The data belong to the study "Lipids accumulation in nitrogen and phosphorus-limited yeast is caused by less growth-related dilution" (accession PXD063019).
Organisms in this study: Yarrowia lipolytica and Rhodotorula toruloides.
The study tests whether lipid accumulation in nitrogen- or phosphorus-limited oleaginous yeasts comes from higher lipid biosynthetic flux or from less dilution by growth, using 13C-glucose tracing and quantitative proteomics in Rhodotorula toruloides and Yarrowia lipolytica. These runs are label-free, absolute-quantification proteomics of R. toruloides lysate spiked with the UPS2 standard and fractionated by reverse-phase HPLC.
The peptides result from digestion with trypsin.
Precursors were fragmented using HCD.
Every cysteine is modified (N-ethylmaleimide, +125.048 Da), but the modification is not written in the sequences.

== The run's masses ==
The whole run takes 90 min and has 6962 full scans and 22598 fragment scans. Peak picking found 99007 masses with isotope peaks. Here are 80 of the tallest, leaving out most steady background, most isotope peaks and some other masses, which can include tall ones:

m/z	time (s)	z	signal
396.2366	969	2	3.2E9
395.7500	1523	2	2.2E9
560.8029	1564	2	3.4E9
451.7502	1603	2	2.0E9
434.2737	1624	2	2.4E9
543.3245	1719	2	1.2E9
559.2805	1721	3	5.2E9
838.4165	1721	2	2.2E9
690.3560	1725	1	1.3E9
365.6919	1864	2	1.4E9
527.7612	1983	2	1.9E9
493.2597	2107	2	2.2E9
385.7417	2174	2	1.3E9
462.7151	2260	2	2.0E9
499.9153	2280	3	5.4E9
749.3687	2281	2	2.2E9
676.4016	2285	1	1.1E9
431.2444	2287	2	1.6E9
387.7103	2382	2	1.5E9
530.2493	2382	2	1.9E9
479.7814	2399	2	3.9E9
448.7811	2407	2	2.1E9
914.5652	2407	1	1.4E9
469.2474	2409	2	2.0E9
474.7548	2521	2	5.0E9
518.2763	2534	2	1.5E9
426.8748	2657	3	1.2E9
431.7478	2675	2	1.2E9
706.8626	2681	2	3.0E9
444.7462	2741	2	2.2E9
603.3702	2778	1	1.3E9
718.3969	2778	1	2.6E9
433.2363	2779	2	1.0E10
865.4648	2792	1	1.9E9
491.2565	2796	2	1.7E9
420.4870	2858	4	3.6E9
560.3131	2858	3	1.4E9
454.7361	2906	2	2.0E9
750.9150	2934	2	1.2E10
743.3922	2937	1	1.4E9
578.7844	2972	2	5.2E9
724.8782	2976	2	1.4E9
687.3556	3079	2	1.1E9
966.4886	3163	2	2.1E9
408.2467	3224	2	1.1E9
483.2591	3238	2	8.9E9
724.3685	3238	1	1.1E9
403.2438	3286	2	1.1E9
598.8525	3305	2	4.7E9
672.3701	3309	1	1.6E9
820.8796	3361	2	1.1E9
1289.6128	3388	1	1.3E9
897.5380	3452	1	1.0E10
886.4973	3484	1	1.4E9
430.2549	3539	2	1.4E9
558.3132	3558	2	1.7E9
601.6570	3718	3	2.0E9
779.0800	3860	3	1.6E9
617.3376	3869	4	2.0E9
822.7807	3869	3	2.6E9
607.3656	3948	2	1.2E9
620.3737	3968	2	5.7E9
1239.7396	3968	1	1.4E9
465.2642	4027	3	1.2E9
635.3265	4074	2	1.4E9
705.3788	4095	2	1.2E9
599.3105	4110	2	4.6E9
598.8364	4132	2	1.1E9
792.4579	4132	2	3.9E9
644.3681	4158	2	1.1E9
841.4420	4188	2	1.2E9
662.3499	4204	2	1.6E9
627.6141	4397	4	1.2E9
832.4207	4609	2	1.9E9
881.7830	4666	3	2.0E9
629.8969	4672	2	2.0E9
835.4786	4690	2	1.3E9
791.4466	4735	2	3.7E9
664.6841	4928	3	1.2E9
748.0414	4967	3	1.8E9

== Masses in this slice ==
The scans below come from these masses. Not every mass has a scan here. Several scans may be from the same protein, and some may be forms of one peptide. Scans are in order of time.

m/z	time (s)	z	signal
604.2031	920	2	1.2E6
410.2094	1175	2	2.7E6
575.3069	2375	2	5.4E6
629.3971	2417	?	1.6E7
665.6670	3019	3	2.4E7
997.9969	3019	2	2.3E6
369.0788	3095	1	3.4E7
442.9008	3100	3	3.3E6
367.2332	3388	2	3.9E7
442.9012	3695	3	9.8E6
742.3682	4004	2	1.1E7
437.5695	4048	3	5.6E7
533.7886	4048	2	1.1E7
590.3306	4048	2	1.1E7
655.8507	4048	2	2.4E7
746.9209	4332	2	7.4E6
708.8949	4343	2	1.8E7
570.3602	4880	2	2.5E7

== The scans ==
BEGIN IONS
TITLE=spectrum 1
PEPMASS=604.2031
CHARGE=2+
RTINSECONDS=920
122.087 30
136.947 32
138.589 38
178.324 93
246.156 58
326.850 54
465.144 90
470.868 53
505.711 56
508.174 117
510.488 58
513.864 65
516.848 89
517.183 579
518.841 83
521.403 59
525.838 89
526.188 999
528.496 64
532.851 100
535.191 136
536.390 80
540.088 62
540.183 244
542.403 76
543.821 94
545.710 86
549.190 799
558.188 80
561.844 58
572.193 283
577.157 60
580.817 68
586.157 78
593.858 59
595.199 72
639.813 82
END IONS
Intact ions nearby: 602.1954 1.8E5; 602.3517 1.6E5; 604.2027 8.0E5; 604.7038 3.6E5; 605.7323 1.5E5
Candidates, best first: none found

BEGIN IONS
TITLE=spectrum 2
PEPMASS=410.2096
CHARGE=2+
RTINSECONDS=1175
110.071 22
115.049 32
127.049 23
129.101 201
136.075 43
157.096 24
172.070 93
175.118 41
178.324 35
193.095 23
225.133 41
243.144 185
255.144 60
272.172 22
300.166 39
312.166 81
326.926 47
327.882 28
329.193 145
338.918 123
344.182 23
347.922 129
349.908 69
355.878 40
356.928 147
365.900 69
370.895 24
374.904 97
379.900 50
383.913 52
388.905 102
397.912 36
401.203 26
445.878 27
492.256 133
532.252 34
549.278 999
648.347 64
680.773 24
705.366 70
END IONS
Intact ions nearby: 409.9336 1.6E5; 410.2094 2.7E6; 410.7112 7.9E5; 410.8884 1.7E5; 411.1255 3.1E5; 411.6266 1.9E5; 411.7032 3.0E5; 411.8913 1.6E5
Candidates, best first:
#1 GGGVGYGPR 0.98
Protein: BY PROTMAP: gi|647398784|emb|CDR43018.1| RHTO0S07e06656g1_1 [Rhodosporidium toruloides] (FGENESH: predicted gene_7.206, A0A0K3CHK0)
Explained peaks: y1 (175.118), y2 (272.172), y3 (329.193), y4 (492.256), y5 (549.278), y6 (648.347), y7 (705.366), b2 (115.049), b3 (172.070), y2-NH3 (255.144), y3-NH3 (312.166), y5-NH3 (532.252), prec-H2O^2 (401.203), int GV-CO (129.101), int GV (157.096), imm(Y) (136.075)

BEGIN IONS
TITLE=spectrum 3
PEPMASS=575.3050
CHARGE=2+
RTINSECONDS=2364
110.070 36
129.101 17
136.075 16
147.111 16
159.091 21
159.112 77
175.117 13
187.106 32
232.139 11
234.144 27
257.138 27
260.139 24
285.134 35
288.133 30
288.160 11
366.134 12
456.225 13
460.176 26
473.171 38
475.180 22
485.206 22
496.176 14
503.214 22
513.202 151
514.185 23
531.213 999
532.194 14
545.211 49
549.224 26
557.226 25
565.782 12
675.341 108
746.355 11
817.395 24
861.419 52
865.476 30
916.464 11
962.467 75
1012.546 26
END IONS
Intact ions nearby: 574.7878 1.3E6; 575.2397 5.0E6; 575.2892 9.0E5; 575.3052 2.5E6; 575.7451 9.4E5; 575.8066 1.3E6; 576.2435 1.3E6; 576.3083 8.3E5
Candidates, best first:
#1 HFLNAYAVSK 0.90
Protein: Putative URM1 activating enzyme (FGENESH: predicted gene_15.250, A0A0K3CQ27)
Explained peaks: y1 (147.111), y2 (234.144), y8 (865.476), y9 (1012.546), b2 (285.134), b6 (746.355), b7 (817.395), b8 (916.464), y1-H2O (129.101), a2 (257.138), imm(H) (110.070), imm(Y) (136.075)

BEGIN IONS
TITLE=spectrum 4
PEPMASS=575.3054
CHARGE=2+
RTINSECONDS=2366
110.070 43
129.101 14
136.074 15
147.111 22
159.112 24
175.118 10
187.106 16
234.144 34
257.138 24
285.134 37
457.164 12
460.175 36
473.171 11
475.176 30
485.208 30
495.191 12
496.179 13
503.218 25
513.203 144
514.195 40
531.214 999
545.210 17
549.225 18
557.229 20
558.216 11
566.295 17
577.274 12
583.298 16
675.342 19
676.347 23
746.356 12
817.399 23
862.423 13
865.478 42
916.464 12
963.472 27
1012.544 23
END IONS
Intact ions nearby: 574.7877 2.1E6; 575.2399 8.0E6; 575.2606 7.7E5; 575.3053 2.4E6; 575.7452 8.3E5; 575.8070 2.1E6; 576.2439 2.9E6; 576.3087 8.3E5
The same precursor as scan 3 and at about the same time. Shared peaks include scan 3's b2, b6, b7, b8, y1, y2, y8 and y9.
Candidates, best first:
#1 HFLNAYAVSK 0.99
Protein: Putative URM1 activating enzyme (FGENESH: predicted gene_15.250, A0A0K3CQ27)
Explained peaks: y1 (147.111), y2 (234.144), y8 (865.478), y9 (1012.544), b2 (285.134), b5 (583.298), b6 (746.356), b7 (817.399), b8 (916.464), y1-H2O (129.101), a2 (257.138), prec-H2O^2 (566.295), imm(H) (110.070), imm(Y) (136.074)

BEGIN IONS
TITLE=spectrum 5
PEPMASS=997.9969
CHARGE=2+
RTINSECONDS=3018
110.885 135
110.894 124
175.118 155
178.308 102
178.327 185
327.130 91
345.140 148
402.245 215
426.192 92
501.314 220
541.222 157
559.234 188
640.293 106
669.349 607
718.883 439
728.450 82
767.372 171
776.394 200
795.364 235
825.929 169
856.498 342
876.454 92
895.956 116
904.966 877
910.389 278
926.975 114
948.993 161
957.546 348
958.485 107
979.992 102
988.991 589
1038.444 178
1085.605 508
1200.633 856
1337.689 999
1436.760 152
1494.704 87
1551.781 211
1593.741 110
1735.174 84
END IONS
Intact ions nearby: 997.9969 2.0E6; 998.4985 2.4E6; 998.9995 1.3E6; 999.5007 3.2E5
Candidates, best first:
#1 ADGTVDVHDQTGANIVNLR 0.50
#2 ADGTVDVHDQTGANLVNLR 0.50
The sequence fits with Ile and with Leu.
Protein: BY PROTMAP: gi|647398784|emb|CDR43018.1| RHTO0S07e06656g1_1 [Rhodosporidium toruloides] (FGENESH: predicted gene_7.206, A0A0K3CHK0)
Explained peaks, assuming the first: y1 (175.118), y3 (402.245), y4 (501.314), y8 (856.498), y9 (957.546), y10 (1085.605), y11 (1200.633), y12 (1337.689), y12^2 (669.349), y13 (1436.760), y13^2 (718.883), y14 (1551.781), y14^2 (776.394), y15^2 (825.929), y16^2 (876.454), y17^2 (904.966), b4 (345.140), b6 (559.234), b8 (795.364), b9 (910.389), b10 (1038.444), b16 (1593.741), y17-H2O^2 (895.956), b4-H2O (327.130), b6-H2O (541.222), b7-H2O (640.293), a8 (767.372), prec-H2O^2 (988.991)

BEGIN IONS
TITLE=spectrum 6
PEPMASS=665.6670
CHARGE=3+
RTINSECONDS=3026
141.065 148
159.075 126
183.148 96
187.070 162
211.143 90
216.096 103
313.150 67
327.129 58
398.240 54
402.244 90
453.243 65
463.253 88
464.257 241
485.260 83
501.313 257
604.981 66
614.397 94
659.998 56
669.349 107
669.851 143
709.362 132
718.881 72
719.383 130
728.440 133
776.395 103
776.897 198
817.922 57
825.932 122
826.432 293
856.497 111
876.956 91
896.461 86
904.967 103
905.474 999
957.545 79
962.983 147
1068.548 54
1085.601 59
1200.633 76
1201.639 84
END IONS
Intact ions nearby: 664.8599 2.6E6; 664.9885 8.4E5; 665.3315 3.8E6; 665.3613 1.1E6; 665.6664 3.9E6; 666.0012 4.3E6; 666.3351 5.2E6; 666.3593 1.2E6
Candidates, best first:
#1 ADGTVDVHDQTGANIVNLR 0.50
#2 ADGTVDVHDQTGANLVNLR 0.50
The sequence fits with Ile and with Leu.
Protein: BY PROTMAP: gi|647398784|emb|CDR43018.1| RHTO0S07e06656g1_1 [Rhodosporidium toruloides] (FGENESH: predicted gene_7.206, A0A0K3CHK0)
Explained peaks, assuming the first: y3 (402.244), y4 (501.313), y5 (614.397), y6 (728.440), y8 (856.497), y9 (957.545), y10 (1085.601), y11 (1200.633), y12^2 (669.349), y13^2 (718.881), y14^2 (776.395), y15^2 (825.932), y17^2 (904.967), b2 (187.070), b4-H2O (327.129), a2 (159.075), a3 (216.096), int ANIV (398.240), y12^2+i (669.851), y11+i (1201.639)

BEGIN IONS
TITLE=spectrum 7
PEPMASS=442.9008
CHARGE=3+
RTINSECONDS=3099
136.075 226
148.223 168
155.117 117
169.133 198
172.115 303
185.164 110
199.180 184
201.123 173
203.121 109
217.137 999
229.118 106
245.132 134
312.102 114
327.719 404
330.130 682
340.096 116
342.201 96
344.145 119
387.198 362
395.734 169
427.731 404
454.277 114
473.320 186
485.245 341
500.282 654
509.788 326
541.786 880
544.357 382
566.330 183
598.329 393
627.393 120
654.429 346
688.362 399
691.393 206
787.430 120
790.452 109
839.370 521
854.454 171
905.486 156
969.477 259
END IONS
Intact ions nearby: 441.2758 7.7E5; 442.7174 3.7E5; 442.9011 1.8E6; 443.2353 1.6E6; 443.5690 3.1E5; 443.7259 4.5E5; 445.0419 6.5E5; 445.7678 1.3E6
Candidates, best first:
#1 MLLDYM(+15.99)AGLRK 0.99
Protein: Small ribosomal subunit protein mS29 (AAT19DRAFT_16410, A0A2T0A3E7)
Explained peaks: y4 (473.320), y5 (544.357), y6 (691.393), y7 (854.454), y7^2 (427.731), y8 (969.477), y8^2 (485.245), y9^2 (541.786), y10^2 (598.329), b2 (245.132), y6-CH4SO (627.393), y7-CH4SO (790.452), y7-CH4SO^2 (395.734), y8-CH4SO (905.486), y9-CH4SO^2 (509.788), y10-CH4SO^2 (566.330), a2 (217.137), int LD-CO (201.123), int LD (229.118), int LLD (342.201), imm(Y) (136.075)

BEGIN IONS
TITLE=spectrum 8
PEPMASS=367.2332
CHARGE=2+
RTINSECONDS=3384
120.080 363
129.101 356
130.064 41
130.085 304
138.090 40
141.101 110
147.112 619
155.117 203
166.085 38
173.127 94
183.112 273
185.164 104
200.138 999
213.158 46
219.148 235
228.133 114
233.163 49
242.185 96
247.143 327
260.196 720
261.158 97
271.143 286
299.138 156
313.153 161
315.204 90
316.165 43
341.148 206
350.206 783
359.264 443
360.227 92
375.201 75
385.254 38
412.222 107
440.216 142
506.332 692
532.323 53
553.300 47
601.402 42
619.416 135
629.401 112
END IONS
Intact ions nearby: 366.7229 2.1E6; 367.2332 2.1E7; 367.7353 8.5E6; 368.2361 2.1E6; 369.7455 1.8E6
Candidates, best first:
#1 GGIVFLK 0.50
#2 GGIFVLK 0.10
#3 anything else 0.40
These differ by one swap of neighbours.
Protein: Dolichyl-diphosphooligosaccharide--protein glycosyltransferase subunit 1 (B0I71DRAFT_172013, A0A1D8NNJ1, Yarrowia lipolytica), if the peptide is right
Explained peaks, assuming the first: y1 (147.112), y2 (260.196), y4 (506.332), y5 (619.416), b3 (228.133), y1-H2O (129.101), y1-NH3 (130.085), y2-H2O (242.185), a3 (200.138), int IV-CO (185.164), int IV (213.158), int VF-CO (219.148), int FL-CO (233.163), int VF (247.143), int FL (261.158), int IVF (360.227), imm(F) (120.080)

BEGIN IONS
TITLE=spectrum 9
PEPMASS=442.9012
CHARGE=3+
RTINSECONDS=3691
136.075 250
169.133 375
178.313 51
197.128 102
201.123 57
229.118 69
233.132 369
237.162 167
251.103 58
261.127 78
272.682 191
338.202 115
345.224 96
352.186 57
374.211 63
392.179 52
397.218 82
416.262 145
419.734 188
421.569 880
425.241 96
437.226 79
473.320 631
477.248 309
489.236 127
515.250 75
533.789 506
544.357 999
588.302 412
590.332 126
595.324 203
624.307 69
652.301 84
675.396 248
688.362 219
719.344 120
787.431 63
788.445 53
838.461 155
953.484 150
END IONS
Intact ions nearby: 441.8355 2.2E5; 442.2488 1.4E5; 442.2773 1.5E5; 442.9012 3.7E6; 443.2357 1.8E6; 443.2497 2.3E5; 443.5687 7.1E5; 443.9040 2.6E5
Candidates, best first:
#1 M(+15.99)LLDYMAGLRK 0.99
Protein: Small ribosomal subunit protein mS29 (AAT19DRAFT_16410, A0A2T0A3E7)
Explained peaks: y4 (473.320), y4^2 (237.162), y5 (544.357), y5^2 (272.682), y6 (675.396), y6^2 (338.202), y7 (838.461), y7^2 (419.734), y8 (953.484), y8^2 (477.248), y9^2 (533.789), y10^2 (590.332), b2 (261.127), b3 (374.211), b4 (489.236), b5 (652.301), b2-CH4SO (197.128), b4-CH4SO (425.241), b5-CH4SO (588.302), b6-CH4SO (719.344), a2 (233.132), a5 (624.307), prec-CH4SO^3 (421.569), prec-NH3^3 (437.226), int LD-CO (201.123), int LD (229.118), int LDY (392.179), imm(Y) (136.075)

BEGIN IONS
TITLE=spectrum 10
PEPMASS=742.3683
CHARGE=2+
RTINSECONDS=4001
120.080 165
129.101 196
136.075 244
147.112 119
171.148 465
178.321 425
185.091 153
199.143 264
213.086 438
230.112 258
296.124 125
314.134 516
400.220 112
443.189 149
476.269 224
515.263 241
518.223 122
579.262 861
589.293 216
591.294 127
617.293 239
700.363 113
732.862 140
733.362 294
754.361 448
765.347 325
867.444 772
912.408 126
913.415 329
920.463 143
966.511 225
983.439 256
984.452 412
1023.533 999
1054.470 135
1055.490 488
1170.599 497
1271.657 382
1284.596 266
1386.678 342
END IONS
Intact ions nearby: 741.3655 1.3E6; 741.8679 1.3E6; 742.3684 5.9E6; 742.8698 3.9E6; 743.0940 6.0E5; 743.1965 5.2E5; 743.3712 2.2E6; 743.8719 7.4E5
Candidates, best first: no peptide assigned

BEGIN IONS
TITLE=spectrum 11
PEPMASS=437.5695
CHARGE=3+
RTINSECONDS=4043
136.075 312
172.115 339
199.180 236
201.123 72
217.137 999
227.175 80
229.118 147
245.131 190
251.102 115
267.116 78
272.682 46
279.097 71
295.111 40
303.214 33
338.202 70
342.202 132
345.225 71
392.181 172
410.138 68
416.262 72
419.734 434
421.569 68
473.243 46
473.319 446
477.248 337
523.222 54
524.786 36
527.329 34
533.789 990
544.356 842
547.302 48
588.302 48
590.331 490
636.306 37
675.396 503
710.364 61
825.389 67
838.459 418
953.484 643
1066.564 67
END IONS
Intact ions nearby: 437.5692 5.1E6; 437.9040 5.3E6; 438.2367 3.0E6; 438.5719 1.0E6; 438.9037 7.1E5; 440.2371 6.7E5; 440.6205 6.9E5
Compared with scan 7, this peptide measures about 15.99 Da lighter. Shared peaks include scan 7's b2, y4 and y5. Shifted by that mass, divided by the ion's charge: that scan's y6 to 675.396, y7 to 838.459, y7^2 to 419.734, y8 to 953.484, y8^2 to 477.248.
Candidates, best first:
#1 MLLDYMAGLRK 0.99
Protein: Small ribosomal subunit protein mS29 (AAT19DRAFT_16410, A0A2T0A3E7)
Explained peaks: y2 (303.214), y4 (473.319), y5 (544.356), y5^2 (272.682), y6 (675.396), y6^2 (338.202), y7 (838.459), y7^2 (419.734), y8 (953.484), y8^2 (477.248), y9 (1066.564), y9^2 (533.789), y10^2 (590.331), b2 (245.131), b4 (473.243), b5 (636.306), y5-NH3 (527.329), y9-H2O^2 (524.786), a2 (217.137), int LL-CO (199.180), int LD-CO (201.123), int LL (227.175), int LD (229.118), int DY-CO (251.102), int YM-CO (267.116), int DY (279.097), int YM (295.111), int LLD (342.202), int LDY (392.181), int DYM (410.138), int LDYM (523.222), imm(Y) (136.075)

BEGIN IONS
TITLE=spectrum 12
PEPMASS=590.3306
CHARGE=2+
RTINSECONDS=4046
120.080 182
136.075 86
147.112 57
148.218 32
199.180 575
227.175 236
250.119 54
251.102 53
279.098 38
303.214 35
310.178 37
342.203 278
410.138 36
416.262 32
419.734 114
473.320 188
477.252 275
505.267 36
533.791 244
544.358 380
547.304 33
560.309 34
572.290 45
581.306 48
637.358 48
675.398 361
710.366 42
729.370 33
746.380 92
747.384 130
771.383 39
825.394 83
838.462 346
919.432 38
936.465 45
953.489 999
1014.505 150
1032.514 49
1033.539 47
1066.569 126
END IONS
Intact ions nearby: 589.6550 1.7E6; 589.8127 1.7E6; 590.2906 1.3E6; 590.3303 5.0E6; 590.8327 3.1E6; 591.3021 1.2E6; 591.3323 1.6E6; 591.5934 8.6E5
Relative to scan 11, this peptide measures about 131.04 Da lighter. The two peak together, so the shorter may have broken off the longer in the ion source. Recurring here: scan 11's y5, y6, y7, y7^2, y8, y8^2, y9 and y9^2. Shifted by that mass: scan 11's b4 to 342.203 (b3 here), b5 to 505.267 (b4 here).
Candidates, best first:
#1 LLDYMAGLRK 0.99
Protein: Small ribosomal subunit protein mS29 (AAT19DRAFT_16410, A0A2T0A3E7)
Explained peaks: y1 (147.112), y2 (303.214), y4 (473.320), y5 (544.358), y6 (675.398), y7 (838.462), y7^2 (419.734), y8 (953.489), y8^2 (477.252), y9 (1066.569), y9^2 (533.791), b2 (227.175), b3 (342.203), b4 (505.267), y8-NH3 (936.465), a2 (199.180), int DY-CO (251.102), int DY (279.098), int DYM (410.138), imm(Y) (136.075)

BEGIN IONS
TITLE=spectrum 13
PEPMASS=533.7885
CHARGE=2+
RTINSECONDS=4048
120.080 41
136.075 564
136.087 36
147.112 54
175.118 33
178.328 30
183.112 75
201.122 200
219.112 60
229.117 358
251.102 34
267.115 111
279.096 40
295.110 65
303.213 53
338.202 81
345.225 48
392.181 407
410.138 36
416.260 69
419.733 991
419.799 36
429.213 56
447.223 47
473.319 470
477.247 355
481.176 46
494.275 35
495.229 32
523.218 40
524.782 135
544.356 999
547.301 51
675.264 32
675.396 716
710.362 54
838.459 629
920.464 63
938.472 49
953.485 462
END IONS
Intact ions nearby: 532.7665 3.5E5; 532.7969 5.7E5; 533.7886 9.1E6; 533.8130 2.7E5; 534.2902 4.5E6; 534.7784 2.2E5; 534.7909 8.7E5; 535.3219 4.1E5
Relative to scan 12, this peptide measures about 113.08 Da lighter. The two peak together, so the shorter may have broken off the longer in the ion source. Shared peaks include scan 12's y2, y4, y5, y6, y7, y7^2, y8 and y8^2. Shifted by that mass: scan 12's b3 to 229.117 (b2 here), b4 to 392.181 (b3 here).
Candidates, best first:
#1 LDYMAGLRK 0.99
Protein: Small ribosomal subunit protein mS29 (AAT19DRAFT_16410, A0A2T0A3E7)
Explained peaks: y1 (147.112), y2 (303.213), y4 (473.319), y5 (544.356), y6 (675.396), y6^2 (338.202), y7 (838.459), y7^2 (419.733), y8 (953.485), y8^2 (477.247), b2 (229.117), b3 (392.181), b4 (523.218), b8 (920.464), a2 (201.122), a4 (495.229), prec-H2O^2 (524.782), int DY-CO (251.102), int YM-CO (267.115), int DY (279.096), int YM (295.110), int DYM (410.138), int DYMA (481.176), imm(Y) (136.075)

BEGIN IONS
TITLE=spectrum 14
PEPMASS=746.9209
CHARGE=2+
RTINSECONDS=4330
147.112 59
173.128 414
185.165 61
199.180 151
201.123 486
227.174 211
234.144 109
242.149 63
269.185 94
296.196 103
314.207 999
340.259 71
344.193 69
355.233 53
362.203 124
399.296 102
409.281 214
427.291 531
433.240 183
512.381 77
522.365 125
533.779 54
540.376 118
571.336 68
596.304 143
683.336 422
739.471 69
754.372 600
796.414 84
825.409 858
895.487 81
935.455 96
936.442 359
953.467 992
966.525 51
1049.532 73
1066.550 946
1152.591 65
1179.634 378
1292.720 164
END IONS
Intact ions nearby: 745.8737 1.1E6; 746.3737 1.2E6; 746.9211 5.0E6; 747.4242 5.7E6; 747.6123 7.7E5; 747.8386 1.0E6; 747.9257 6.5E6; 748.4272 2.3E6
Candidates, best first:
#1 SILLLQAASYAQSK 0.99
Protein: Small ribosomal subunit protein mS29 (AAT19DRAFT_16410, A0A2T0A3E7)
Explained peaks: y1 (147.112), y2 (234.144), y3 (362.203), y4 (433.240), y5 (596.304), y6 (683.336), y7 (754.372), y8 (825.409), y9 (953.467), y10 (1066.550), y10^2 (533.779), y11 (1179.634), y12 (1292.720), b2 (201.123), b3 (314.207), b4 (427.291), b5 (540.376), b7 (739.471), y3-H2O (344.193), y9-H2O (935.455), y9-NH3 (936.442), y10-NH3 (1049.532), b3-H2O (296.196), b4-H2O (409.281), b5-H2O (522.365), a2 (173.128), a4 (399.296), a5 (512.381), int IL-CO (199.180), int IL (227.174), int LQ (242.149), int ILL (340.259), int LLQ (355.233)

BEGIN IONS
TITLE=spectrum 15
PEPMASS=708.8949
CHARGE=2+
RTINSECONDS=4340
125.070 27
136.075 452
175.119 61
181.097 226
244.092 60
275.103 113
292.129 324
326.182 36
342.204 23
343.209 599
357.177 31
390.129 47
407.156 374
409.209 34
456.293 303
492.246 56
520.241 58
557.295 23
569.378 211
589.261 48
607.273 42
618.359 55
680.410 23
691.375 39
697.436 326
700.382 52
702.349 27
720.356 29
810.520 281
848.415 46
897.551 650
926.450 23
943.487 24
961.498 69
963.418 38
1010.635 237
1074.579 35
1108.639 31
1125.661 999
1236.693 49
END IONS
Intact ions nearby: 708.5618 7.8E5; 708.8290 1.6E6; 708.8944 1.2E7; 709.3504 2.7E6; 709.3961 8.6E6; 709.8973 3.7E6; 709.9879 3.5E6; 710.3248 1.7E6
Candidates, best first:
#1 YQDLSLQILPAR 0.99
Protein: Geranylgeranyl transferase type-2 subunit alpha (FGENESH: predicted gene_6.149, A0A0K3CJM8)
Explained peaks: y1 (175.119), y3 (343.209), y4 (456.293), y5 (569.378), y6 (697.436), y7 (810.520), y8 (897.551), y9 (1010.635), y10 (1125.661), b2 (292.129), b3 (407.156), b4 (520.241), b5 (607.273), b6 (720.356), b7 (848.415), b8 (961.498), b9 (1074.579), y3-NH3 (326.182), y6-NH3 (680.410), y10-NH3 (1108.639), y11-NH3 (1236.693), y11-H2O^2 (618.359), b2-NH3 (275.103), b3-NH3 (390.129), b5-H2O (589.261), b6-H2O (702.349), b8-H2O (943.487), a4 (492.246), prec-NH3^2 (700.382), int QD (244.092), int QDL (357.177), imm(Y) (136.075)

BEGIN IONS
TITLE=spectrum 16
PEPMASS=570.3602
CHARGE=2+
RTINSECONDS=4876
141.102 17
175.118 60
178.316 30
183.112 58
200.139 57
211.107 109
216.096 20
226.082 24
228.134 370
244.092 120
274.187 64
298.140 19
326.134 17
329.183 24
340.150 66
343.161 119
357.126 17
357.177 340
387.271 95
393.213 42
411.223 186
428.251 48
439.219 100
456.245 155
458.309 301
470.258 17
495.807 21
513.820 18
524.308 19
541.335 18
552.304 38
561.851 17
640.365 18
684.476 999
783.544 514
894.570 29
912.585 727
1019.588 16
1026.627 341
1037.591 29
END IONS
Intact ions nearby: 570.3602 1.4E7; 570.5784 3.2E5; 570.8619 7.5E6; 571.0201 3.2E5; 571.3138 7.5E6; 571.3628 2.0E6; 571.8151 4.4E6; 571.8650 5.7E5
Candidates, best first:
#1 INEVLLALVR 0.99
Protein: DASH complex subunit DAM1 (FGENESH: predicted gene_11.61, A0A0K3CJ61)
Explained peaks: y1 (175.118), y2 (274.187), y3 (387.271), y4 (458.309), y6 (684.476), y7 (783.544), y8 (912.585), y9 (1026.627), y9^2 (513.820), b2 (228.134), b3 (357.177), b4 (456.245), y8-H2O (894.570), b2-NH3 (211.107), b3-NH3 (340.150), b4-NH3 (439.219), b5-NH3 (552.304), a2 (200.139), a3 (329.183), a4 (428.251), prec-NH3^2 (561.851), int NE-CO (216.096), int NE-H2O (226.082), int NE (244.092), int NEV (343.161)

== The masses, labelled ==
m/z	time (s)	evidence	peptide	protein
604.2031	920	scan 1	unlabelled	-
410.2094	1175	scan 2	GGGVGYGPR	BY PROTMAP: gi|647398784|emb|CDR43018.1| RHTO0S07e06656g1_1 [Rhodosporidium toruloides] (A0A0K3CHK0)
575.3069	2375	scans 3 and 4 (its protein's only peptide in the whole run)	HFLNAYAVSK	Putative URM1 activating enzyme (A0A0K3CQ27) (rests on one peptide)
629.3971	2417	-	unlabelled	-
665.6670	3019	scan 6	ADGTVDVHDQTGANIVNLR (I or L uncertain)	BY PROTMAP: gi|647398784|emb|CDR43018.1| RHTO0S07e06656g1_1 [Rhodosporidium toruloides] (A0A0K3CHK0)
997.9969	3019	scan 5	ADGTVDVHDQTGANIVNLR (I or L uncertain)	BY PROTMAP: gi|647398784|emb|CDR43018.1| RHTO0S07e06656g1_1 [Rhodosporidium toruloides] (A0A0K3CHK0)
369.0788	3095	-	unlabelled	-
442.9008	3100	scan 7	MLLDYM(+15.99)AGLRK	Small ribosomal subunit protein mS29 (A0A2T0A3E7)
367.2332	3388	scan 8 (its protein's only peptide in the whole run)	GGIVFLK (uncertain)	Dolichyl-diphosphooligosaccharide--protein glycosyltransferase subunit 1 (A0A1D8NNJ1), if the peptide is right (rests on one peptide)
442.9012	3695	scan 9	M(+15.99)LLDYMAGLRK	Small ribosomal subunit protein mS29 (A0A2T0A3E7)
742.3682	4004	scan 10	unlabelled	-
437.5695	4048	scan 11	MLLDYMAGLRK	Small ribosomal subunit protein mS29 (A0A2T0A3E7)
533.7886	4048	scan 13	LDYMAGLRK	Small ribosomal subunit protein mS29 (A0A2T0A3E7)
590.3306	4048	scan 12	LLDYMAGLRK	Small ribosomal subunit protein mS29 (A0A2T0A3E7)
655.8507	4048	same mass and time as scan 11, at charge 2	MLLDYMAGLRK	Small ribosomal subunit protein mS29 (A0A2T0A3E7)
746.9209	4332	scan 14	SILLLQAASYAQSK	Small ribosomal subunit protein mS29 (A0A2T0A3E7)
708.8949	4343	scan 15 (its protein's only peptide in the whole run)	YQDLSLQILPAR	Geranylgeranyl transferase type-2 subunit alpha (A0A0K3CJM8) (rests on one peptide)
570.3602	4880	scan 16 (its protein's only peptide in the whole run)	INEVLLALVR	DASH complex subunit DAM1 (A0A0K3CJ61) (rests on one peptide)

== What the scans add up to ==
- Scans 2, 5 and 6: 2 peptides of BY PROTMAP: gi|647398784|emb|CDR43018.1| RHTO0S07e06656g1_1 [Rhodosporidium toruloides] (FGENESH: predicted gene_7.206, A0A0K3CHK0). These scans cover residues 416-434 and 834-842 of its 864 residues.
- Scans 7, 9, 11, 12, 13 and 14: 4 peptides of Small ribosomal subunit protein mS29 (AAT19DRAFT_16410, A0A2T0A3E7). These scans cover residues 163-176 and 315-325 of its 445 residues.